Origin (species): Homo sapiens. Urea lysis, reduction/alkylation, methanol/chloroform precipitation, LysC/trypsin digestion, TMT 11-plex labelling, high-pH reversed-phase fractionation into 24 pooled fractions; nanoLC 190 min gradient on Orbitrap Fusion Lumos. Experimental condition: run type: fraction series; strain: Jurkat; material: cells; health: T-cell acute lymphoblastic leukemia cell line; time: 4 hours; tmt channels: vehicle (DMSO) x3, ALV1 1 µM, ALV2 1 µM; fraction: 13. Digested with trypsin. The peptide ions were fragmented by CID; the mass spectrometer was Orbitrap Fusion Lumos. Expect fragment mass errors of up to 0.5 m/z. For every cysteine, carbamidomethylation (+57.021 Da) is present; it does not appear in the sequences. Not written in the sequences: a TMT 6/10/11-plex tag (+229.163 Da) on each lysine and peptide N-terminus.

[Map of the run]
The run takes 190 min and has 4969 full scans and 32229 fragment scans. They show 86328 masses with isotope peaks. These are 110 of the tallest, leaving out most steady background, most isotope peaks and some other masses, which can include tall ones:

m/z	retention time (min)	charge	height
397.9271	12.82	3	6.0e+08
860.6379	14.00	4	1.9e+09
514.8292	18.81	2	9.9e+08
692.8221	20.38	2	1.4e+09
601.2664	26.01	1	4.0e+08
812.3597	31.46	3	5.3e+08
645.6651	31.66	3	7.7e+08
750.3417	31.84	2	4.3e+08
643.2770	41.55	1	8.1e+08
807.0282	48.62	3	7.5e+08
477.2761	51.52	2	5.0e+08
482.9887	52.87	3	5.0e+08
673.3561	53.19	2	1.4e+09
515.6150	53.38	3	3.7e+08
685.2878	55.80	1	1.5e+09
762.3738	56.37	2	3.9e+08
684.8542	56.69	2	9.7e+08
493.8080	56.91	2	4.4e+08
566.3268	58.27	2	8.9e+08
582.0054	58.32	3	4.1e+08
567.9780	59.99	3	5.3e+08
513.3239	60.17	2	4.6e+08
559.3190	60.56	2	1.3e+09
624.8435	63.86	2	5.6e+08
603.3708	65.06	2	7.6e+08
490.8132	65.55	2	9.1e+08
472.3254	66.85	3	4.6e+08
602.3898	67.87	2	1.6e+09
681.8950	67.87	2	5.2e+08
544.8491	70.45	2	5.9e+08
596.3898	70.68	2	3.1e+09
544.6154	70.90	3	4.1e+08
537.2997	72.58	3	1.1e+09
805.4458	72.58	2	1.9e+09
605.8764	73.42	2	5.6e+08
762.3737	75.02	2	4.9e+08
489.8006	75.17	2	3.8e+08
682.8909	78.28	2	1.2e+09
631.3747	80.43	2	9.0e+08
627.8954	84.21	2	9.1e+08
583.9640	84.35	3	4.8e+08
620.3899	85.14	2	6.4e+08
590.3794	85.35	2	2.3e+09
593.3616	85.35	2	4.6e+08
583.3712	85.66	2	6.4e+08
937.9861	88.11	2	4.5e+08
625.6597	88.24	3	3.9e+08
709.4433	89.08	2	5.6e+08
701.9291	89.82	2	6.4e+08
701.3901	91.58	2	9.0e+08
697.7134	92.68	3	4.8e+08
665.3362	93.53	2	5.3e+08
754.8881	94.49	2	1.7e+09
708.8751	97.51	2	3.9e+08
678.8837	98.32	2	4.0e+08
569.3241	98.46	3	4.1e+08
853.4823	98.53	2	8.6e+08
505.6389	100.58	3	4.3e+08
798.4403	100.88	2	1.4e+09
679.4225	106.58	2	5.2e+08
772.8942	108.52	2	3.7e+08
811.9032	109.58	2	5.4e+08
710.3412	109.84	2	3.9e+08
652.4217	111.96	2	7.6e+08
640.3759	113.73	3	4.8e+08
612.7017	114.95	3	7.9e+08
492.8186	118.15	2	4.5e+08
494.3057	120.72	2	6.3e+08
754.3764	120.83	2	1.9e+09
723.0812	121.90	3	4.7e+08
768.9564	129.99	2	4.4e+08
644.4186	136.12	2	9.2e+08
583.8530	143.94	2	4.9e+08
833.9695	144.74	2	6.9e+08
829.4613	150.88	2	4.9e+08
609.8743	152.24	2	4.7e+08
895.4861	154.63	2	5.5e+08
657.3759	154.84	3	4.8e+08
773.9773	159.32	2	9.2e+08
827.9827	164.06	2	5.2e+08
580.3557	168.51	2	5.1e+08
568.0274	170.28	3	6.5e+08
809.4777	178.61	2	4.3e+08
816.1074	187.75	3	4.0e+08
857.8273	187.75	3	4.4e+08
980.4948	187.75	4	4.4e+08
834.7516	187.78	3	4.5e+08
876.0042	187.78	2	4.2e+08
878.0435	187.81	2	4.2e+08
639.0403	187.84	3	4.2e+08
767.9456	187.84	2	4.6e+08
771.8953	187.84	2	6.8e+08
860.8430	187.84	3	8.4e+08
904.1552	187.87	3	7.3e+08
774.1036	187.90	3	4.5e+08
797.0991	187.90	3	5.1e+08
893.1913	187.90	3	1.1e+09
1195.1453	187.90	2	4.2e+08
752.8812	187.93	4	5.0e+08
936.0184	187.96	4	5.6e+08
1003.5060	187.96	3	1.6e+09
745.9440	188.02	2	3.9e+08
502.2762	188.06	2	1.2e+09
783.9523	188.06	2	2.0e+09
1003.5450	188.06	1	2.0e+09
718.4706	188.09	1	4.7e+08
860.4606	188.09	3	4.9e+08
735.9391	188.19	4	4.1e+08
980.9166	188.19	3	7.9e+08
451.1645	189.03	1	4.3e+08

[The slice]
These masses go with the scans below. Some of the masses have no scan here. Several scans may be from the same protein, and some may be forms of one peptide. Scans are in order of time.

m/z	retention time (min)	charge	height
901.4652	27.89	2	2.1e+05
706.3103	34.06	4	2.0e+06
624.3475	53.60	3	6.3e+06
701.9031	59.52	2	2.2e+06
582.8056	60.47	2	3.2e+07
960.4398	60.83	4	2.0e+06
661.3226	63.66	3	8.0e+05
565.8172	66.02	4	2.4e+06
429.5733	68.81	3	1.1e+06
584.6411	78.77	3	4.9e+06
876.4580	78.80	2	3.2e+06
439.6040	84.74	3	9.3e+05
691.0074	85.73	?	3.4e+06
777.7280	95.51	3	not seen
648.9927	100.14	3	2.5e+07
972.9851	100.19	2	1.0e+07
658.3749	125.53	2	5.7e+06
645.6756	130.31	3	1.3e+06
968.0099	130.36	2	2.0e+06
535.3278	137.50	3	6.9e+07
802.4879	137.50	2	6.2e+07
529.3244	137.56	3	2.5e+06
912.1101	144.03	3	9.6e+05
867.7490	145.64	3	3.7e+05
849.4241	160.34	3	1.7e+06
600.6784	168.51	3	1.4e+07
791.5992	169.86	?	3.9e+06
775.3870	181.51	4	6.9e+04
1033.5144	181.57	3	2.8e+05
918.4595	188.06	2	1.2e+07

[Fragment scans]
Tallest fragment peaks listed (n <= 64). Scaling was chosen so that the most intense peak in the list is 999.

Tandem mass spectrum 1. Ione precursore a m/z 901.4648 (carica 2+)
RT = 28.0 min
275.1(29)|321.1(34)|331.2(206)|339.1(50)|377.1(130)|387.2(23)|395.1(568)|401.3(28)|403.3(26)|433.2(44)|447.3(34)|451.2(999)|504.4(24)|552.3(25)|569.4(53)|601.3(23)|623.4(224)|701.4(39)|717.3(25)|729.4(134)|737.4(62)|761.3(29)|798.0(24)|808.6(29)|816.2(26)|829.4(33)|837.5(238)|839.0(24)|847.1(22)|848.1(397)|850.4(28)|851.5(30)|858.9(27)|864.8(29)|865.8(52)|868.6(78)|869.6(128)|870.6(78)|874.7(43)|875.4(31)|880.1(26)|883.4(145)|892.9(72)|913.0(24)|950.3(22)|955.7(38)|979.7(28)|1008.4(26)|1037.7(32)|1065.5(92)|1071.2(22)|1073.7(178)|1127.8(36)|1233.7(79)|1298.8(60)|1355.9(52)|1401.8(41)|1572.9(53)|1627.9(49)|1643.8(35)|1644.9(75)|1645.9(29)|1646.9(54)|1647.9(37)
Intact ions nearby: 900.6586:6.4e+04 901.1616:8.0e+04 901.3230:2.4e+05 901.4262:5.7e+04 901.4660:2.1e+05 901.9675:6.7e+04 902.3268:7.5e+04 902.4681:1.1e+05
Hits:
1) GCGPQPAPAPAPAPER (confidence 99%)
Fragment annotation: 623.4 is y6-NH3+ | 1073.7 is y11+ | 729.4 is b5+ | 869.6 is a7+ | 1065.5 is b9+ | 1233.7 is b11+ | 737.4 is y7+ | 1298.8 is y13+ | 569.4 is y5+ | 1355.9 is y14+ | 1627.9 is b15+ | 1401.8 is b13+ | 701.4 is a5+ | 447.3 is b2+ | 401.3 is y3+ | 552.3 is y5-NH3+ | 504.4 is b3+

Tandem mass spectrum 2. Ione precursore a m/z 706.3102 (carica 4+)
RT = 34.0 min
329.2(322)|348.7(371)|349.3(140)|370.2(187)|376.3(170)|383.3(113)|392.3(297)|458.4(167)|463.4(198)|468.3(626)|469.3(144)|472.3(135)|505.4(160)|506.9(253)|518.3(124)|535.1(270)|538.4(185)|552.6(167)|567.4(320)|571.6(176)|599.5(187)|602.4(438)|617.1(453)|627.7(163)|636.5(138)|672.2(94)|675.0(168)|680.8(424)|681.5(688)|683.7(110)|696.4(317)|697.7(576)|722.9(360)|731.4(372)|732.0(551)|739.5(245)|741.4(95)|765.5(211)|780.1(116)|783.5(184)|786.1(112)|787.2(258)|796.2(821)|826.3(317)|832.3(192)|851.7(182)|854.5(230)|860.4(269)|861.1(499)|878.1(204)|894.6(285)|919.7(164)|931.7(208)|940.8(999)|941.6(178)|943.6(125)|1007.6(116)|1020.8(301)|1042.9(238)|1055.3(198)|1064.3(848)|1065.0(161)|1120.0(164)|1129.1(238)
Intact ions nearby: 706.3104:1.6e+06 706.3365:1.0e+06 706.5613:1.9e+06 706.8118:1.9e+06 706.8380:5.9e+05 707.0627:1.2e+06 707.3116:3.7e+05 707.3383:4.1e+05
Hits:
1) THVESCCEETYETLDHGSEPGR (confidence 99%)
Fragment annotation: 940.8 is y16++ | 1064.3 is y18++ | 796.2 is y14++ | 468.3 is b2+ | 617.1 is b8++ | 602.4 is y6+ | 680.8 is y12++ | 731.4 is y13++ | 348.7 is b4++ | 329.2 is y3+ | 567.4 is b3+ | 696.4 is b4+ | 1020.8 is y17++ | 392.3 is b5++ | 860.4 is y15++ | 739.5 is y7+ | 854.5 is y8+ | 878.1 is b12++ | 370.2 is y7++ | 599.5 is y11++ | 783.5 is b5+ | 458.4 is y4+ | 552.6 is b7++ | 627.7 is y16+++ | 469.3 is b2+ isotope | 472.3 is b6++ | 943.6 is b6+

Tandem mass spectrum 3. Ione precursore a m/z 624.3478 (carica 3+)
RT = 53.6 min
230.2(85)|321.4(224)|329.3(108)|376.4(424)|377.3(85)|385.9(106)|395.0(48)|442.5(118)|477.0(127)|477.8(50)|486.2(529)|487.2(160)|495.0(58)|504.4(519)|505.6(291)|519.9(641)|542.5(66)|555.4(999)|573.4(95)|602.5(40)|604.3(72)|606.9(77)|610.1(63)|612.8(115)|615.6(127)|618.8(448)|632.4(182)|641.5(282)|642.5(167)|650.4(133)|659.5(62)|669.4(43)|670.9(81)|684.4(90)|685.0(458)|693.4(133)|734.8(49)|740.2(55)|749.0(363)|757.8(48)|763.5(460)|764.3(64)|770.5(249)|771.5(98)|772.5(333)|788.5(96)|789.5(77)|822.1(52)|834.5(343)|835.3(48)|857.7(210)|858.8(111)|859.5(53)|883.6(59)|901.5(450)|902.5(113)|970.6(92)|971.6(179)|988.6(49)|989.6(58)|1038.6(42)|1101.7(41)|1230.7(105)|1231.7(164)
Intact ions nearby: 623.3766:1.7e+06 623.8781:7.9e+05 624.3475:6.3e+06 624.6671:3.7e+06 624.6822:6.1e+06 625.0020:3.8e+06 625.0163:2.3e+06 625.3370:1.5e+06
Hits:
1) EVDNTLSLEHQK (confidence 99%)
Fragment annotation: 555.4 is b3-H2O+ | 504.4 is y2+ | 901.5 is b6+ | 376.4 is y1+ | 641.5 is y3+ | 770.5 is y4+ | 321.4 is y3++ | 971.6 is b7-NH3+ | 477.0 is y6-H2O++ | 442.5 is y5++ or b6-H2O++ | 902.5 is b6+ isotope | 385.9 is y4++ | 1230.7 is b9+ | 771.5 is y4+ isotope | 788.5 is b5+ | 573.4 is b3+ | 970.6 is y6+ | 684.4 is b10++ | 377.3 is y1+ isotope | 606.9 is b9-H2O++ | 659.5 is a4+ | 883.6 is y5+ | 495.0 is b7++ | 988.6 is b7+ | 669.4 is b4-H2O+ | 1101.7 is b8+

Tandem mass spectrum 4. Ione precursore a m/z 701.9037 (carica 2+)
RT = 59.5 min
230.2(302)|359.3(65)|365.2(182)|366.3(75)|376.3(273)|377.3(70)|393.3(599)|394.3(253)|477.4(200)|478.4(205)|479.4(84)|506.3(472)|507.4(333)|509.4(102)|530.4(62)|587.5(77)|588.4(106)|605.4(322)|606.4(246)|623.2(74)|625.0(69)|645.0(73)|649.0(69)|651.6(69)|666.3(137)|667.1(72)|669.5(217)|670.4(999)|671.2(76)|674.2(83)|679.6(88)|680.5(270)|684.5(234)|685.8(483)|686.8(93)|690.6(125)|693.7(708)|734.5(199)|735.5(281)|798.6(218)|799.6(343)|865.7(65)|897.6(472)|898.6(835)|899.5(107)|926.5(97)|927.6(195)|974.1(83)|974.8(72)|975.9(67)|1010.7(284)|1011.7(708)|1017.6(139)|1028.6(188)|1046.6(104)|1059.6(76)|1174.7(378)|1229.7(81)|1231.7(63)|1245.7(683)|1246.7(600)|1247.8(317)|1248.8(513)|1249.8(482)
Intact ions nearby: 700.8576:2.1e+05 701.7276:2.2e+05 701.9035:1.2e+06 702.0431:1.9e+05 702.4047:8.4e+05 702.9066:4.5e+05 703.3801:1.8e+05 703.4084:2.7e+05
Hits:
1) YIYEQTK (confidence 99%)
Fragment annotation: 393.3 is b1+ | 897.6 is y5+ | 506.3 is b2+ | 605.4 is y3+ | 1010.7 is y6+ | 376.3 is y1+ | 798.6 is b4+ | 669.5 is b3+ | 478.4 is a2+ | 477.4 is y2+ | 734.5 is y4+ | 365.2 is a1+ | 588.4 is y3-NH3+ | 926.5 is b5+ | 587.5 is y3-H2O+ | 377.3 is y1+ isotope | 359.3 is y1-NH3+

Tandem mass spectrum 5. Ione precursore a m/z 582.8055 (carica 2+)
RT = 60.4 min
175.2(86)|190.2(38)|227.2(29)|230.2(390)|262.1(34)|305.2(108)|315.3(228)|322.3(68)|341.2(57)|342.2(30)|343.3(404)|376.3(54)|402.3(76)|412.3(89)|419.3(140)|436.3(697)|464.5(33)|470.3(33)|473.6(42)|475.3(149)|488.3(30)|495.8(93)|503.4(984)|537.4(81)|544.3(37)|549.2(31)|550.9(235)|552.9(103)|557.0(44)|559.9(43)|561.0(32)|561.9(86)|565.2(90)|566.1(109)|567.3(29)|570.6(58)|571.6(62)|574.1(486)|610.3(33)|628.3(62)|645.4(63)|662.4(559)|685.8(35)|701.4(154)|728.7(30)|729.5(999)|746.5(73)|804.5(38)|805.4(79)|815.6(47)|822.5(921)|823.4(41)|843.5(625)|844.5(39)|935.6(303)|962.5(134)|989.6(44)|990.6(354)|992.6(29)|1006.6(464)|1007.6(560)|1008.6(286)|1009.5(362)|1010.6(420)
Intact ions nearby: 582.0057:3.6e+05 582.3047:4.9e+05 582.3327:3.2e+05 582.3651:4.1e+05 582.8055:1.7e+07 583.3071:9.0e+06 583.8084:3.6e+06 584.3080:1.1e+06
Hits:
1) LCPENFR (confidence 99%)
Fragment annotation: 729.5 is b4+ | 503.4 is b2+ | 822.5 is y6+ | 436.3 is y3+ | 843.5 is b5+ | 662.4 is y5+ | 574.1 is p-H2O++ | 343.3 is b1+ | 990.6 is b6+ | 315.3 is a1+ | 701.4 is a4+ | 475.3 is a2+ | 419.3 is y3-NH3+ | 305.2 is y2-NH3+ | 565.2 is y4+ | 175.2 is y1+ | 805.4 is y6-NH3+ | 322.3 is y2+ | 645.4 is y5-NH3+ | 815.6 is a5+ | 823.4 is y6+ isotope | 844.5 is b5+ isotope | 804.5 is y6-H2O+

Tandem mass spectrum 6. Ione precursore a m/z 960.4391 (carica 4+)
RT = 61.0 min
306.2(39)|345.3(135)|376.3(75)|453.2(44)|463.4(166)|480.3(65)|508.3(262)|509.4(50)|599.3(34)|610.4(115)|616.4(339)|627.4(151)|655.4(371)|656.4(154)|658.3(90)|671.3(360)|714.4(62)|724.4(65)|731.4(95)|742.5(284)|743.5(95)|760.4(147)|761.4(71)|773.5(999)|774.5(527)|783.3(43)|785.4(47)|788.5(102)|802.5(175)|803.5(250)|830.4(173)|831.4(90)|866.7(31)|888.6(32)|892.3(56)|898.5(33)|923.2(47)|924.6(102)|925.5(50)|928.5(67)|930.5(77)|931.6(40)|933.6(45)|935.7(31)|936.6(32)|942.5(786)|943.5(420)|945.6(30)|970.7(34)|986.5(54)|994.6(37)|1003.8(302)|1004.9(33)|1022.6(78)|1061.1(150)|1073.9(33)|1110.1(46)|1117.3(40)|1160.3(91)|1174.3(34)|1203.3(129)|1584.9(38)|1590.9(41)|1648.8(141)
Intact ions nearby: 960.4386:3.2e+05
Hits:
1) THFHGPGPGLGDSGGQLGSSAAEGSGSGCGVGDPAEEGR isolated at M+1 (confidence 90%)
Fragment annotation: 773.5 is y7+ | 774.5 is y7+ isotope | 1003.8 is b31+++ | 802.5 is b15++ or b24+++ | 830.4 is y8+ | 1061.1 is b33+++ | 1160.3 is b36+++ | 831.4 is y8+ isotope | 658.3 is y6+ | 724.4 is a4+ | 986.5 is y10+ | 923.2 is b17++ | 1590.9 is b33++ | 1174.3 is b23++ | 1073.9 is b21++ | 888.6 is b6-H2O+ | 866.7 is b16++

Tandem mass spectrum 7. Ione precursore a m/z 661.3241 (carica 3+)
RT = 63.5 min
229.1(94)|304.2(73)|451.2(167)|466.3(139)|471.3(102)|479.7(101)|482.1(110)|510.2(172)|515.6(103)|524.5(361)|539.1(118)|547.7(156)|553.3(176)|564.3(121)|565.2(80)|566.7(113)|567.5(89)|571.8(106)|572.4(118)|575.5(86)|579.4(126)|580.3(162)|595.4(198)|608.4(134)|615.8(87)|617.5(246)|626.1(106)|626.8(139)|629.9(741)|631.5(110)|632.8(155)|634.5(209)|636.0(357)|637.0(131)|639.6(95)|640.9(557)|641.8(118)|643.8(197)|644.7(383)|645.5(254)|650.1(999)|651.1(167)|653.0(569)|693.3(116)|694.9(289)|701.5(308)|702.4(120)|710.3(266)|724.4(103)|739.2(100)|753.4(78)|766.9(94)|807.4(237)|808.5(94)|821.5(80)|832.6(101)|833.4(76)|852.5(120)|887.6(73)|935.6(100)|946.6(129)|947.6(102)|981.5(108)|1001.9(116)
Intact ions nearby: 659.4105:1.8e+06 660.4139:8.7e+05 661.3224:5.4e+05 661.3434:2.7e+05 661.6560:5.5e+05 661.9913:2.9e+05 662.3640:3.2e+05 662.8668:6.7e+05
Hits:
1) SVGVEMNTQNELM(+15.99)ER (confidence 99%)
Fragment annotation: 524.5 is b8++ | 701.5 is b5+ | 807.4 is y6+ | 451.2 is y3+ | 946.6 is b7+ | 564.3 is y4+ | 702.4 is b5+ isotope | 572.4 is b4+ | 693.3 is y5+ | 832.6 is b6+ | 935.6 is y7+ | 808.5 is y6+ isotope | 304.2 is y2+

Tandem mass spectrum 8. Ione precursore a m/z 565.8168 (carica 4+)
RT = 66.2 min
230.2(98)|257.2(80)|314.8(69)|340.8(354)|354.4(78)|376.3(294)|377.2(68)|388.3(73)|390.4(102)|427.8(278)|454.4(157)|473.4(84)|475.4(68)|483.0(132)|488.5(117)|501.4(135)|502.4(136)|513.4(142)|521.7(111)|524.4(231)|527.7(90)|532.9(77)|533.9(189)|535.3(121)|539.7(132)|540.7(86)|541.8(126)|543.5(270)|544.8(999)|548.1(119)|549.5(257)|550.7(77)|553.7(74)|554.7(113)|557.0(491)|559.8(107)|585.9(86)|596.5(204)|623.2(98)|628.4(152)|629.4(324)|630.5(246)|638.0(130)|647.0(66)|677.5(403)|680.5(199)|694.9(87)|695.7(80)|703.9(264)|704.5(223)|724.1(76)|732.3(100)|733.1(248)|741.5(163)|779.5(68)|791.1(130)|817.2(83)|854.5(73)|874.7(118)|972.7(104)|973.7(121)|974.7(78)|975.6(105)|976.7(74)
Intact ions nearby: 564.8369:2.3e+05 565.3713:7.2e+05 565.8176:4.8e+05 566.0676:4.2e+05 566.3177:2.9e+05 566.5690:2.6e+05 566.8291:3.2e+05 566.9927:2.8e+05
Hits:
1) ITVHVQGNLTNPEDHK (confidence 99%)
Fragment annotation: 677.5 is y10++ | 340.8 is b4++ | 629.4 is b15+++ | 376.3 is y1+ | 427.8 is y5++ | 543.5 is b3+ | 703.9 is b11++ | 596.5 is b9++ | 680.5 is b4+ | 741.5 is y11++ | 454.4 is b6++ | 628.4 is y3+ | 513.4 is y2+ | 483.0 is b7++ | 791.1 is y12++ | 638.0 is b10-H2O++ | 535.3 is y7++ | 874.7 is b14++ | 390.4 is b5++ | 817.2 is b13++ | 257.2 is y2++ | 854.5 is y5+ | 314.8 is y3++ | 377.2 is y1+ isotope | 779.5 is b5+ | 647.0 is b10++

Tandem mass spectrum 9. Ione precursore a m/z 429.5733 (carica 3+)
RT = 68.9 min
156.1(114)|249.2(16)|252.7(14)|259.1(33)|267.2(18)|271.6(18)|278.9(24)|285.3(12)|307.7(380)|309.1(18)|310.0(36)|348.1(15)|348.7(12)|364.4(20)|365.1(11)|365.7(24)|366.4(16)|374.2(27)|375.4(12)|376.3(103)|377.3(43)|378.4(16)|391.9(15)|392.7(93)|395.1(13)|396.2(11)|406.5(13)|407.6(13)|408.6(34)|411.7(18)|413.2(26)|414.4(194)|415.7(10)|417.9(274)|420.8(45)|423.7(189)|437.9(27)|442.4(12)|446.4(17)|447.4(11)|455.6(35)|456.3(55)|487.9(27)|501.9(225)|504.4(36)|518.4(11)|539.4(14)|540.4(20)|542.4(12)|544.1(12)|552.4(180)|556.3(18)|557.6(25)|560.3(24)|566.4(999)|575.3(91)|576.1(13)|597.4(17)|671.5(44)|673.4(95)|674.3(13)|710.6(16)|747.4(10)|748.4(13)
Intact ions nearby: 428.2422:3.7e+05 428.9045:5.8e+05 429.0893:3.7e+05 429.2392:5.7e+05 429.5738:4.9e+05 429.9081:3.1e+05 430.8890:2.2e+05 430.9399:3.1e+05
Hits:
1) RLDLFQEH (confidence 99%)
Fragment annotation: 566.4 is b7++ | 307.7 is b3++ | 501.9 is b6++ | 423.7 is p-H2O+++ | 156.1 is y1+ | 673.4 is y5+ | 437.9 is b5++ | 413.2 is y3+ | 560.3 is y4+ | 674.3 is y5+ isotope

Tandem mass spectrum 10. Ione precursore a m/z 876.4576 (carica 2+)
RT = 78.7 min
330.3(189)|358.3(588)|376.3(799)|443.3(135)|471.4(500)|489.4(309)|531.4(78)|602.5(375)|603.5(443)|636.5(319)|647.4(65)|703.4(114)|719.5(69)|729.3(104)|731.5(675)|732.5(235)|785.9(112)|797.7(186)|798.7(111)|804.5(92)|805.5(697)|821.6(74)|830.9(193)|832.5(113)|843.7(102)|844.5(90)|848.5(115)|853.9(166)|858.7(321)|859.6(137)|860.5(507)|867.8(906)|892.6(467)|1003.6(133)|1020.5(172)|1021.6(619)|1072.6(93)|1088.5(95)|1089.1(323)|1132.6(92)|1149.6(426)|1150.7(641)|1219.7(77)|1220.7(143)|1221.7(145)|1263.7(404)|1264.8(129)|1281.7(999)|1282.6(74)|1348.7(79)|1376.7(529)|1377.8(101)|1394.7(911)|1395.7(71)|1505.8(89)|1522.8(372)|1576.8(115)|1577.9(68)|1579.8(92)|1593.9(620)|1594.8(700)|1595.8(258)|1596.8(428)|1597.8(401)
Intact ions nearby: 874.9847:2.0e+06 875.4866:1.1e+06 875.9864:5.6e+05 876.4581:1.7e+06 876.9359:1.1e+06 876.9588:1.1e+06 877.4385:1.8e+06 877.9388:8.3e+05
Hits:
1) QIMEECENLK (confidence 99%)
Fragment annotation: 1281.7 is y8+ | 1394.7 is y9+ | 867.8 is p-H2O++ | 376.3 is y1+ | 731.5 is b4+ | 1150.7 is y7+ | 1021.6 is y6+ | 358.3 is b1+ | 1376.7 is b9+ | 860.5 is b5+ | 471.4 is b2+ | 892.6 is y5+ | 603.5 is y3+ | 1149.6 is b7+ | 1263.7 is b8+ | 602.5 is b3+ | 489.4 is y2+ | 732.5 is y4+ | 330.3 is a1+ | 1020.5 is b6+ | 443.3 is a2+ | 1003.6 is b6-NH3+ or y6-H2O+ | 1264.8 is b8+ isotope | 703.4 is a4+ | 832.5 is a5+ | 1132.6 is y7-H2O+ or b7-NH3+ | 1348.7 is a9+ | 1282.6 is y8+ isotope | 1395.7 is y9+ isotope

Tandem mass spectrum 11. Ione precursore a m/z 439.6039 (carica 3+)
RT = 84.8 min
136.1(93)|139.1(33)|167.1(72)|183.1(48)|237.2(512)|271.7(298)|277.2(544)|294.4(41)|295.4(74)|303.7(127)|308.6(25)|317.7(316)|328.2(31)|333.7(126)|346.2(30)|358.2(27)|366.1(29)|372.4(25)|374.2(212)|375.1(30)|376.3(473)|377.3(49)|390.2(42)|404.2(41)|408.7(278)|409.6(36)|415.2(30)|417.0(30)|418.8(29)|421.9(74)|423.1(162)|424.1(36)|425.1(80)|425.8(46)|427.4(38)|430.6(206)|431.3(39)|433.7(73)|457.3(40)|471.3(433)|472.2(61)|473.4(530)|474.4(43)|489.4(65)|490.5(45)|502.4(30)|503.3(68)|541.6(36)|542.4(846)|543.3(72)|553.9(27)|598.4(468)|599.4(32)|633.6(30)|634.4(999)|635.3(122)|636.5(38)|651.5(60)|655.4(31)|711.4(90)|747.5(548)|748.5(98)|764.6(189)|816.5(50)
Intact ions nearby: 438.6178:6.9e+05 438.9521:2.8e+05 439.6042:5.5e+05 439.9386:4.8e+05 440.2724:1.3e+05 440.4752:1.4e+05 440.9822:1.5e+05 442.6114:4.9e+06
Hits:
1) GSYPLPPK (confidence 95%)
Fragment annotation: 634.4 is b4+ | 747.5 is b5+ | 473.4 is y2+ | 237.2 is y2++ | 376.3 is y1+ | 471.3 is b7++ | 317.7 is b4++ | 374.2 is b2+ | 423.1 is b6++ | 333.7 is y4-NH3++ or y4-H2O++ | 635.3 is b4+ isotope | 748.5 is b5+ isotope | 136.1 is Imm-Y | 377.3 is y1+ isotope | 474.4 is y2+ isotope | 375.1 is b2+ isotope

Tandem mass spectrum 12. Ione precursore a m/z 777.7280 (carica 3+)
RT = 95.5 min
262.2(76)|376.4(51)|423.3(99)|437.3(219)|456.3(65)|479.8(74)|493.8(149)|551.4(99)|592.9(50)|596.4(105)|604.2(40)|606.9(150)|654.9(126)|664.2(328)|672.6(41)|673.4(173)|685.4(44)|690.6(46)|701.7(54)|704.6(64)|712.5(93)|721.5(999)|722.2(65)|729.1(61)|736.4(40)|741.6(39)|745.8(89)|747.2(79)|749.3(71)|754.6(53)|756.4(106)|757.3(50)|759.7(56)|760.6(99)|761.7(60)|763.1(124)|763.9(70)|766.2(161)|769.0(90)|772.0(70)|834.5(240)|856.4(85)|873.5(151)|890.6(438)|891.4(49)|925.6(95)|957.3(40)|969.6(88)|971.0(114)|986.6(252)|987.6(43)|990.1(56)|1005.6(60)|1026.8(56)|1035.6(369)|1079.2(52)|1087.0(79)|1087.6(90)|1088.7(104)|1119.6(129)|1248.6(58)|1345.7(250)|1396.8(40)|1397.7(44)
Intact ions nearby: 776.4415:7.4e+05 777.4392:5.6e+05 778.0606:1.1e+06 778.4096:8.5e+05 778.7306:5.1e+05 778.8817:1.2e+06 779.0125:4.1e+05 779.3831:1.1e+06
Hits:
1) CRPTEIPENDILLCESR (confidence 99%)
Fragment annotation: 721.5 is b10++ | 890.6 is y7+ | 1035.6 is b15++ | 664.2 is y5+ or b9++ | 986.6 is b6+ | 1345.7 is y11+ | 834.5 is b12++ | 437.3 is b5++ | 673.4 is y11++ | 873.5 is b5+ | 606.9 is b8++ | 493.8 is b6++ | 1119.6 is y9+ | 654.9 is b9-H2O++ | 971.0 is b14++ | 551.4 is y4+ | 712.5 is b10-H2O++ | 769.0 is b11-H2O++ | 969.6 is b6-NH3+ | 856.4 is b5-NH3+ | 262.2 is y2+ | 772.0 is p-H2O+++ | 1005.6 is y8+ | 1248.6 is y10+ | 1079.2 is b16++ | 891.4 is y7+ isotope | 987.6 is b6+ isotope

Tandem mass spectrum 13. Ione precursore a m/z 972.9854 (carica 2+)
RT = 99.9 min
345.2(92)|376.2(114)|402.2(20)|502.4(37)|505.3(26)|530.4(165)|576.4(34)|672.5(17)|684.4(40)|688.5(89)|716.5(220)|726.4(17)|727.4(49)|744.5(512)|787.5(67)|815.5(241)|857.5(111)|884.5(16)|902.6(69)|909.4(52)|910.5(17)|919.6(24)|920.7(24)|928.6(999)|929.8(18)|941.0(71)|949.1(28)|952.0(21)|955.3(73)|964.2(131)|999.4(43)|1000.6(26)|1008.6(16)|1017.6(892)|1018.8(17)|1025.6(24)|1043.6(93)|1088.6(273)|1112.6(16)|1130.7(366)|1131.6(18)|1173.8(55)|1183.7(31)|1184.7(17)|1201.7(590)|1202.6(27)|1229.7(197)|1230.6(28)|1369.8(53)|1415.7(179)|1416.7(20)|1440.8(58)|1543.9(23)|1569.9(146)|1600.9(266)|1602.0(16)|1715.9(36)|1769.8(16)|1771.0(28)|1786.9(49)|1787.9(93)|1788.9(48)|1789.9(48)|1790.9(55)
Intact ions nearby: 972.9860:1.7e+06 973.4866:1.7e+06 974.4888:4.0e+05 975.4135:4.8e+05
Hits:
1) DGQWVSDALPAAEGGSR (confidence 99%)
Fragment annotation: 928.6 is y10+ | 1017.6 is b7+ | 1201.7 is b9+ | 744.5 is y8+ | 1130.7 is y12+ | 1088.6 is b8+ | 1600.9 is y16+ | 815.5 is b5+ | 716.5 is b4+ | 1229.7 is y13+ | 1415.7 is y14+ | 530.4 is b3+ | 1569.9 is b13+ | 964.2 is p-H2O++ | 376.2 is y4+ | 857.5 is y9+ | 1043.6 is y11+ | 345.2 is b1+ | 688.5 is a4+ | 902.6 is b6+ | 787.5 is a5+ | 1440.8 is b12+ | 1173.8 is a9+ | 1369.8 is b11+ | 727.4 is y8-NH3+ | 999.4 is b7-H2O+ | 502.4 is a3+ | 576.4 is y6+ | 1183.7 is b9-H2O+ | 1771.0 is b16+ | 1230.6 is y13+ isotope | 1202.6 is b9+ isotope | 505.3 is y5+ | 1025.6 is y11-H2O+ | 1543.9 is y15+ | 1416.7 is y14+ isotope | 1131.6 is y12+ isotope | 929.8 is y10+ isotope | 726.4 is y8-H2O+ | 1602.0 is y16+ isotope | 1112.6 is y12-H2O+

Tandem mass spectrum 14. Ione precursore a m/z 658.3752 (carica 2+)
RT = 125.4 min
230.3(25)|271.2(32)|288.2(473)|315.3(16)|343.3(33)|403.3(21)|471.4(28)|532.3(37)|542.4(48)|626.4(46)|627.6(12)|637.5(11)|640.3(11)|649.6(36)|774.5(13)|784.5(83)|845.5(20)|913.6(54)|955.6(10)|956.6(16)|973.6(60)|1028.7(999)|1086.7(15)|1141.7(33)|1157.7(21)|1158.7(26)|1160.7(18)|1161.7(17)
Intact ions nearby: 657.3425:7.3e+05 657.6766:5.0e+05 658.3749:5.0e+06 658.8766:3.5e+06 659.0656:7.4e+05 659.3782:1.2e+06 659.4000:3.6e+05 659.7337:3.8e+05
Hits:
1) IQALEEDLR (confidence 99%)
Fragment annotation: 1028.7 is b7+ | 288.2 is y2+ | 784.5 is b5+ | 973.6 is y8+ | 913.6 is b6+ | 542.4 is b3+ | 532.3 is y4+ | 649.6 is p-H2O++ | 1141.7 is b8+ | 343.3 is b1+ | 271.2 is y2-NH3+ | 471.4 is b2+ | 403.3 is y3+ | 845.5 is y7+ | 956.6 is y8-NH3+ | 315.3 is a1+ | 637.5 is b4-H2O+ | 955.6 is y8-H2O+

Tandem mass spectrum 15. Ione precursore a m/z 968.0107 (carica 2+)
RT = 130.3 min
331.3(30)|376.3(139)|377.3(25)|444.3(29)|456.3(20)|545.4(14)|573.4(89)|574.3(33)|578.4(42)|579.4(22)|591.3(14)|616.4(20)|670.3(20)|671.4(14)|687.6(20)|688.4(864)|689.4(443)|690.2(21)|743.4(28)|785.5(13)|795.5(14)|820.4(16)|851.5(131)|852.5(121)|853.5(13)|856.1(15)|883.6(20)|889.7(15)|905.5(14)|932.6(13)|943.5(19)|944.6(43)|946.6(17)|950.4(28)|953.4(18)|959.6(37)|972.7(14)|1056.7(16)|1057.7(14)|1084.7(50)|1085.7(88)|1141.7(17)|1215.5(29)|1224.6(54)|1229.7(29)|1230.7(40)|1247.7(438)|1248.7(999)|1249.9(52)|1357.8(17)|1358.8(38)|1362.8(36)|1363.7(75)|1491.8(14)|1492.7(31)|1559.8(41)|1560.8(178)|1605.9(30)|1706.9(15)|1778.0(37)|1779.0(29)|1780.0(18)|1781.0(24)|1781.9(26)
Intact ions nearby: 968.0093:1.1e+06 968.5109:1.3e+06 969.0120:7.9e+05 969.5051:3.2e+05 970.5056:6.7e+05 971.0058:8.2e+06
Hits:
1) TLEDPWIGSESDK (confidence 99%)
Fragment annotation: 688.4 is b4+ | 689.4 is b4+ isotope | 1247.7 is y9+ | 376.3 is y1+ | 851.5 is y6+ | 573.4 is b3+ | 1084.7 is b7+ | 578.4 is y3+ | 1559.8 is b12+ | 1230.7 is y9-NH3+ | 1362.8 is y10+ | 574.3 is b3+ isotope | 331.3 is b1+ | 444.3 is b2+ | 1229.7 is y9-H2O+ | 377.3 is y1+ isotope | 670.3 is b4-H2O+ | 1357.8 is b10+ | 1141.7 is b8+ | 946.6 is y7-H2O+ | 785.5 is b5+

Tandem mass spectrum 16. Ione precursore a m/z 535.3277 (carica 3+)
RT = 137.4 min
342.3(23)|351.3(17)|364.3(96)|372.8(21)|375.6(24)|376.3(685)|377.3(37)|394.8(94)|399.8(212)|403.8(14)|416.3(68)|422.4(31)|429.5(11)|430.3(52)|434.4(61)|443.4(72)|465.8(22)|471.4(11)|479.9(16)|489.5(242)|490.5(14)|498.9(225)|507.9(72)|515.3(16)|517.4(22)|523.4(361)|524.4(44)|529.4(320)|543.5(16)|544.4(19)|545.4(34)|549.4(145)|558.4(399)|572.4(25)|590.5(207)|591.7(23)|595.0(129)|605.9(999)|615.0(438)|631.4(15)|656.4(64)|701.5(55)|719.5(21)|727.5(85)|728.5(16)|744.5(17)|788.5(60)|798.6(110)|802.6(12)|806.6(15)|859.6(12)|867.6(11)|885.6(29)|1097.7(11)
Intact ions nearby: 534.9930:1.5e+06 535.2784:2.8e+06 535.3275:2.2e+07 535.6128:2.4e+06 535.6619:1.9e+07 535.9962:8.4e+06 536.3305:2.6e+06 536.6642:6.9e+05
Hits:
1) EALIAASETLK (confidence 99%)
Fragment annotation: 605.9 is b10-H2O++ | 376.3 is y1+ | 615.0 is b10++ | 558.4 is b9++ | 529.4 is p-H2O+++ | 489.5 is y2+ | 498.9 is b8-H2O++ | 399.8 is b6++ | 590.5 is y3+ | 549.4 is b9-H2O++ | 798.6 is b6+ | 364.3 is b5++ | 394.8 is y5-H2O++ | 727.5 is b5+ | 507.9 is b8++ | 443.4 is b7++ | 656.4 is b4+ | 434.4 is b7-H2O++ | 788.5 is y5-H2O+ | 701.5 is y4-H2O+ | 430.3 is b2+ | 377.3 is y1+ isotope | 885.6 is b7+ | 572.4 is y3-H2O+ | 465.8 is y7-H2O++ | 719.5 is y4+ | 728.5 is b5+ isotope | 490.5 is y2+ isotope

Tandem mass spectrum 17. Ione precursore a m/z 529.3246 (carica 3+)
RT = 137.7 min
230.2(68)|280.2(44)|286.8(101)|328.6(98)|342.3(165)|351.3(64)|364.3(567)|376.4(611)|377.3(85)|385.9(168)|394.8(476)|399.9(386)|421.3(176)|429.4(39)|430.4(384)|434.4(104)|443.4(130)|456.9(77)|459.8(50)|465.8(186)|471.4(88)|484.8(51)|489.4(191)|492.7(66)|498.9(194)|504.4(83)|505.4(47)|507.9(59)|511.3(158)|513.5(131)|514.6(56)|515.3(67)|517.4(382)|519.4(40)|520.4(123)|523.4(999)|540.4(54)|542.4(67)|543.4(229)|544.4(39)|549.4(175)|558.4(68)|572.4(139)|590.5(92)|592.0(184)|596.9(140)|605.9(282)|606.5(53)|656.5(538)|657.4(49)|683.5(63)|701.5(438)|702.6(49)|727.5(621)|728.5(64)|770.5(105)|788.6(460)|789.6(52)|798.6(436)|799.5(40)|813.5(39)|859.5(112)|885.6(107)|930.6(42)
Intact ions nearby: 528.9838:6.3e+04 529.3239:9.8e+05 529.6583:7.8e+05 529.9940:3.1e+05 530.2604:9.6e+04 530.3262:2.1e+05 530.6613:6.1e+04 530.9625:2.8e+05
Relative to scan 16, this peptide measures about 18.01 Da lighter. The peaks in common include that scan's b5++, b6+, b6++, b7+, b7++, b8++, y1+ and y2+. Moved by the same mass, divided by the ion's charge: that scan's b9++ to 549.4, y3+ to 572.4, y4+ to 701.5.
Hits:
1) EALIAASET(-18.01)LK (confidence 70%)
2) EALIAASE(-18.01)TLK (confidence 20%)
The peaks do not settle the modification site.
Fragment annotation for the leading candidate: 523.4 is p-H2O+++ | 727.5 is b5+ | 376.4 is y1+ | 364.3 is b5++ | 656.5 is b4+ | 394.8 is y5++ | 788.6 is y5+ | 701.5 is y4+ | 798.6 is b6+ | 399.9 is b6++ | 430.4 is y6++ or b2+ | 543.4 is b3+ | 498.9 is b8-H2O++ | 489.4 is y2+ | 465.8 is y7++ | 421.3 is y6-H2O++ | 549.4 is b9++ | 385.9 is y5-H2O++ | 596.9 is b10-H2O++ | 572.4 is y3+ | 513.5 is y8-H2O++ | 443.4 is b7++ | 859.5 is y6+ | 885.6 is b7+ | 770.5 is y5-H2O+ or a6+ | 434.4 is b7-H2O++ | 286.8 is y3++ | 471.4 is y2-H2O+ | 377.3 is y1+ isotope | 456.9 is y7-H2O++ | 351.3 is y4++ | 728.5 is b5+ isotope | 683.5 is y4-H2O+ | 507.9 is b8++ | 540.4 is b9-H2O++ | 789.6 is y5+ isotope | 657.4 is b4+ isotope | 702.6 is y4+ isotope | 930.6 is y7+ | 799.5 is b6+ isotope | 544.4 is b3+ isotope

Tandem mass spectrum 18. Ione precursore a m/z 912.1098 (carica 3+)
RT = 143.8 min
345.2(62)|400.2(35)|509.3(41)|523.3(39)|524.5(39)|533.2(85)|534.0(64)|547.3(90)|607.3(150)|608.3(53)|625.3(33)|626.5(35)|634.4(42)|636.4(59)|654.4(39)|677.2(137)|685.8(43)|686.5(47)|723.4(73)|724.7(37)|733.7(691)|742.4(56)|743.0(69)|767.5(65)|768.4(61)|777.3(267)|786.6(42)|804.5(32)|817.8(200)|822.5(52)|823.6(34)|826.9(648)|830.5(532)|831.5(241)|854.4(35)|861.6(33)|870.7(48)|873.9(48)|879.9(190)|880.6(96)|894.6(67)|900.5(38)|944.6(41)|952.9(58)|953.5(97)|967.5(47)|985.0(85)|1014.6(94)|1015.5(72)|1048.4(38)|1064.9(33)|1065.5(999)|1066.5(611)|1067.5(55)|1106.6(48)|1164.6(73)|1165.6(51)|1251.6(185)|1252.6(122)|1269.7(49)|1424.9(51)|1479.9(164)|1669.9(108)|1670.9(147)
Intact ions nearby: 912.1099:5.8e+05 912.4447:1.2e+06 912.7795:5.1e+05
Hits:
1) SMVSPVPSPTGTISVPNSCPAS(+79.97)PR (confidence 95%)
Fragment annotation: 1065.5 is y9+ | 733.7 is y13++ or b13-H2O++ | 826.9 is b15-H2O++ | 1066.5 is y9+ isotope | 830.5 is b6+ | 777.3 is b14-H2O++ | 831.5 is b6+ isotope | 879.9 is p-H3PO4+++ | 1251.6 is y11+ | 607.3 is y5+ | 677.2 is b12-H2O++ | 1252.6 is y11+ isotope | 1669.9 is b15+ | 1014.6 is b8+ | 547.3 is b3+ | 533.2 is y9++ | 985.0 is b18++ | 1164.6 is y10+ | 1015.5 is b8+ isotope | 534.0 is y10-H3PO4++ | 952.9 is y18++ | 742.4 is b13++ | 608.3 is y5+ isotope | 1165.6 is y10+ isotope | 1269.7 is b11+ | 967.5 is y9-H3PO4+ | 634.4 is b4+ | 509.3 is y5-H3PO4+ | 1048.4 is y9-NH3+ | 854.4 is y7+

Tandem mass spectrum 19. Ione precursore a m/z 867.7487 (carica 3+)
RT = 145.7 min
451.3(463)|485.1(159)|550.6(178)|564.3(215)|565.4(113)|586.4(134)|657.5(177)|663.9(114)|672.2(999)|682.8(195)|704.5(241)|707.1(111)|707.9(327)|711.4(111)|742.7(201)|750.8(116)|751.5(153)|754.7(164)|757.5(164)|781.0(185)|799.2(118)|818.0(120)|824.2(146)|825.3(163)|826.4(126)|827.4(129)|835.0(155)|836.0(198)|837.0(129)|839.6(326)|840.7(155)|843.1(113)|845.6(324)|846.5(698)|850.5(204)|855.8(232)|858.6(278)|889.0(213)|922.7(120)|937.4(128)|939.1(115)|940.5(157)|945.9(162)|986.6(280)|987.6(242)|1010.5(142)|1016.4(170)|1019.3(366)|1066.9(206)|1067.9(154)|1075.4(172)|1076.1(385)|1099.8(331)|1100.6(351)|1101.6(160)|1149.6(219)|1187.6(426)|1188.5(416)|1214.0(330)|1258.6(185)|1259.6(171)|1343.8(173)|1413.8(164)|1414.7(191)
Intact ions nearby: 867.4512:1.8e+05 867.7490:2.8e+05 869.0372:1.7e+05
Hits:
1) NLEGNTQLNEASCNDFLFER isolated at M+1 (confidence 90%)
2) NLEGNTQLN(+0.98)EASCNDFLFER (confidence 5%)
Deamidation and a 13C precursor both add about 1 Da.
Fragment annotation for the leading candidate: 672.2 is b10++ | 451.3 is y3+ | 1187.6 is y9+ | 1019.3 is b16++ | 1100.6 is y8+ | 1099.8 is b8+ | 1214.0 is b19++ | 986.6 is b7+ | 858.6 is b6+ | 564.3 is y4+ | 1258.6 is y10+ | 1259.6 is y10+ isotope | 1413.8 is b11+ | 757.5 is b5+ | 945.9 is b15++ | 1101.6 is y8+ isotope | 940.5 is y7+ | 586.4 is b3+ | 922.7 is y15++ | 711.4 is y5+

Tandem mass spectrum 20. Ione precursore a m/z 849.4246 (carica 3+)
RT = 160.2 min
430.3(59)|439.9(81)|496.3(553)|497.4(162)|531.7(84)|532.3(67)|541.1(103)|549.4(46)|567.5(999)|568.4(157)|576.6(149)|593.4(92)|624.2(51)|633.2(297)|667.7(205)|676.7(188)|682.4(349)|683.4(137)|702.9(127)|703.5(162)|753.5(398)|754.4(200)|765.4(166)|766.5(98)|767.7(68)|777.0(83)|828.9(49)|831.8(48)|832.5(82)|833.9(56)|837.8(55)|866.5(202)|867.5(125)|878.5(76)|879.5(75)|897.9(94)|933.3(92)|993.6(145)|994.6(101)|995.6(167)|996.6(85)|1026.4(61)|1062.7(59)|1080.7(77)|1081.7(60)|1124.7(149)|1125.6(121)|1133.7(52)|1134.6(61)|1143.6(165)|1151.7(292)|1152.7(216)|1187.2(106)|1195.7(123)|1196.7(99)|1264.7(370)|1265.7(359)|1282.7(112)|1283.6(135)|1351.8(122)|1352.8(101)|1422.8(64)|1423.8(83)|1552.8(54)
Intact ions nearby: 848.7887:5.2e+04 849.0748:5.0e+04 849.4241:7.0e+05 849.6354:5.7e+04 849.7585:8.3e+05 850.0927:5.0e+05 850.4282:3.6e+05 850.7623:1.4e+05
Hits:
1) SLYGDLDSALSAEELADAPHSR (confidence 99%)
Fragment annotation: 567.5 is y5+ | 496.3 is y4+ | 753.5 is y7+ | 1264.7 is b10+ | 1265.7 is b10+ isotope | 682.4 is y6+ | 1151.7 is b9+ | 1152.7 is b9+ isotope | 866.5 is y8+ | 754.4 is y7+ isotope | 676.7 is b11++ | 995.6 is y9+ | 765.4 is b5+ | 497.4 is y4+ isotope | 568.4 is y5+ isotope | 1124.7 is y10+ | 993.6 is b7+ | 683.4 is y6+ isotope | 867.5 is y8+ isotope | 1195.7 is y11+ | 1351.8 is b11+ | 1125.6 is y10+ isotope | 1282.7 is y12+ | 994.6 is b7+ isotope | 1352.8 is b11+ isotope | 1196.7 is y11+ isotope | 766.5 is b5+ isotope | 897.9 is b15++ | 593.4 is b3+ | 933.3 is b16++ | 996.6 is y9+ isotope | 439.9 is b6++ | 1080.7 is b8+ | 878.5 is b6+ | 1422.8 is b12+ | 1081.7 is b8+ isotope | 1062.7 is b8-H2O+ | 430.3 is b2+ | 1133.7 is b9-H2O+ | 549.4 is y5-H2O+

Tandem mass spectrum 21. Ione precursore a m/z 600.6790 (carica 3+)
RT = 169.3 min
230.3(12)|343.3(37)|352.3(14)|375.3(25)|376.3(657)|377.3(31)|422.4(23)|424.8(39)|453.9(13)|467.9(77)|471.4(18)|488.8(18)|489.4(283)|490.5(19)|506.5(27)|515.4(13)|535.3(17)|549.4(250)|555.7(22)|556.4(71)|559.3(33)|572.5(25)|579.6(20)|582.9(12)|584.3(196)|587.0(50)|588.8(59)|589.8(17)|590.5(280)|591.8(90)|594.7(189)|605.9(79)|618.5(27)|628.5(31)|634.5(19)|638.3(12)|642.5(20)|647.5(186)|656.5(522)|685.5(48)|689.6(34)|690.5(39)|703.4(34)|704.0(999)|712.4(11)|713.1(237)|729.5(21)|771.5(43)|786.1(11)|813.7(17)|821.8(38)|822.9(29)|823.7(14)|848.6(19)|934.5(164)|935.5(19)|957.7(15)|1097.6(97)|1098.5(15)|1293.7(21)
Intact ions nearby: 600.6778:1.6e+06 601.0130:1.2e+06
Hits:
1) SELPDYYLTIK (confidence 99%)
Fragment annotation: 704.0 is b10-H2O++ | 376.3 is y1+ | 656.5 is b4+ or b9++ | 489.4 is y2+ | 590.5 is y3+ | 549.4 is b7++ | 713.1 is b10++ | 594.7 is p-H2O+++ | 647.5 is b9-H2O++ | 934.5 is b6+ | 1097.6 is b7+ | 605.9 is b8++ | 467.9 is b6++ | 685.5 is y4-H2O+ | 771.5 is b5+ | 424.8 is y5-H2O++ | 703.4 is y4+ | 559.3 is b3+ | 628.5 is a4+ | 506.5 is y6-H2O++ | 572.5 is y3-H2O+ | 1293.7 is b9-H2O+ | 935.5 is b6+ isotope | 490.5 is y2+ isotope | 1098.5 is b7+ isotope

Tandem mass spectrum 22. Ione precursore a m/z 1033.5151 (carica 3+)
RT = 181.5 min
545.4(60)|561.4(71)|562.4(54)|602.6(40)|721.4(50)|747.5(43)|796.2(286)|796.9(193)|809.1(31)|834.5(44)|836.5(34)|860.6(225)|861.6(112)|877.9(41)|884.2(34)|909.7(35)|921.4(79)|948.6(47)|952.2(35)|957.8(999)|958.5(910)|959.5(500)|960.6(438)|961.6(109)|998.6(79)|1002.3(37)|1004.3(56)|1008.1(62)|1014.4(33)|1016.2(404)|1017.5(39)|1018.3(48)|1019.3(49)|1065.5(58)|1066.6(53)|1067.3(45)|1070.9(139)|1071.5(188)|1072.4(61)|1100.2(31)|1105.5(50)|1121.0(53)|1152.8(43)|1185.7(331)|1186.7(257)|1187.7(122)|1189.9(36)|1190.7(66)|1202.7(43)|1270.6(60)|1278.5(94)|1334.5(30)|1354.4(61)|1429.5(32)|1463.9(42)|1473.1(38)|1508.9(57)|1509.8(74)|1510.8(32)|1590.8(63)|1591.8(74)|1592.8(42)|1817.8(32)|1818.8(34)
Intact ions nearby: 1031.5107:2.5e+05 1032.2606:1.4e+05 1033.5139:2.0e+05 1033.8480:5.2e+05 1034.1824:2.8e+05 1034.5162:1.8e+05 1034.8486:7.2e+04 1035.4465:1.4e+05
Hits:
1) VTDTTLVPEPPEPGSFHCALCPAAFR (confidence 90%)
Fragment annotation: 957.8 is y17++ | 1185.7 is b9+ | 796.2 is y14++ | 1186.7 is b9+ isotope | 860.6 is y15++ or b6+ | 1070.9 is y19++ | 1591.8 is y14+ isotope | 561.4 is y5+ | 1590.8 is y14+ | 545.4 is b3+ | 1065.5 is y9+ | 1508.9 is b12+ | 721.4 is y6+ | 834.5 is y7+ | 1202.7 is y10+ | 1017.5 is b17++ | 1189.9 is b20++

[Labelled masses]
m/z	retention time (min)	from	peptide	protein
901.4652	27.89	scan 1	GCGPQPAPAPAPAPER	MTCL2
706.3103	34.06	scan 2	THVESCCEETYETLDHGSEPGR	PRR14L
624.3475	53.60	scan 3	EVDNTLSLEHQK	NCAPD3
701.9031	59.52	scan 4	YIYEQTK	SMC4
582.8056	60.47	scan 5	LCPENFR	PBRM1
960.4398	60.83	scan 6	THFHGPGPGLGDSGGQLGSSAAEGSGSGCGVGDPAEEGR isolated at M+1	ZNF784
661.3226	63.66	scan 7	SVGVEMNTQNELM(+15.99)ER	CDK5RAP2
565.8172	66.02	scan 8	ITVHVQGNLTNPEDHK	PRR14L
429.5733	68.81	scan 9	RLDLFQEH	PBRM1
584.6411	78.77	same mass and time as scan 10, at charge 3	QIMEECENLK	TRIP11
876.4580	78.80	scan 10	QIMEECENLK	TRIP11
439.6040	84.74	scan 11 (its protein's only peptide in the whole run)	GSYPLPPK	GALC (rests on one peptide)
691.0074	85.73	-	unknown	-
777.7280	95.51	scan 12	CRPTEIPENDILLCESR	PBRM1
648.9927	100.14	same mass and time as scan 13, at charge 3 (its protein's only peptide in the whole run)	DGQWVSDALPAAEGGSR	CHD1L (rests on one peptide)
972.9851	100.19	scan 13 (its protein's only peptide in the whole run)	DGQWVSDALPAAEGGSR	CHD1L (rests on one peptide)
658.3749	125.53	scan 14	IQALEEDLR	CDK5RAP2
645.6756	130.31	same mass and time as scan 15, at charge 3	TLEDPWIGSESDK	DNAJC16
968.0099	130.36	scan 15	TLEDPWIGSESDK	DNAJC16
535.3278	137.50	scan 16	EALIAASETLK	SMC4
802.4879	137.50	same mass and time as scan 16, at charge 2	EALIAASETLK	SMC4
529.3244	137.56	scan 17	EALIAASET(-18.01)LK (site uncertain)	SMC4
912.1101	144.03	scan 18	SMVSPVPSPTGTISVPNSCPAS(+79.97)PR	FOXK1
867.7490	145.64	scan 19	NLEGNTQLNEASCNDFLFER isolated at M+1	PRR14L
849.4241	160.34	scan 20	SLYGDLDSALSAEELADAPHSR	MTCL2
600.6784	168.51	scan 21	SELPDYYLTIK	PBRM1
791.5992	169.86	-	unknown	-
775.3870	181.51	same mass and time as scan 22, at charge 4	VTDTTLVPEPPEPGSFHCALCPAAFR	ZNF784
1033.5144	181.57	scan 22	VTDTTLVPEPPEPGSFHCALCPAAFR	ZNF784
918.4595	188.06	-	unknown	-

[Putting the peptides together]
- Scans 1 and 20: 2 peptides of Microtubule cross-linking factor 2 (MTCL2, O94964). These scans cover residues 12-27 and 421-442 of its 1661 residues.
- Scans 2, 8 and 19: 3 peptides of Protein PRR14L (PRR14L, Q5THK1). These scans cover residues 70-91, 479-494 and 550-569 of its 2151 residues.
- Scans 4, 16 and 17: 2 peptides of Structural maintenance of chromosomes protein 4 (SMC4, Q9NTJ3). These scans cover residues 525-535 and 1236-1242 of its 1288 residues.
- Scans 5, 9, 12 and 21: 4 peptides of Protein polybromo-1 (PBRM1, Q86U86). These scans cover residues 691-701, 836-843, 1046-1052 and 1244-1260 of its 1689 residues.
- Scans 6 and 22: 2 peptides of Zinc finger protein 784 (ZNF784, Q8NCA9). These scans cover residues 50-75 and 273-311 of its 323 residues.
- Scans 7 and 14: 2 peptides of CDK5 regulatory subunit-associated protein 2 (CDK5RAP2, Q96SN8). These scans cover residues 292-300 and 1321-1335 of its 1893 residues.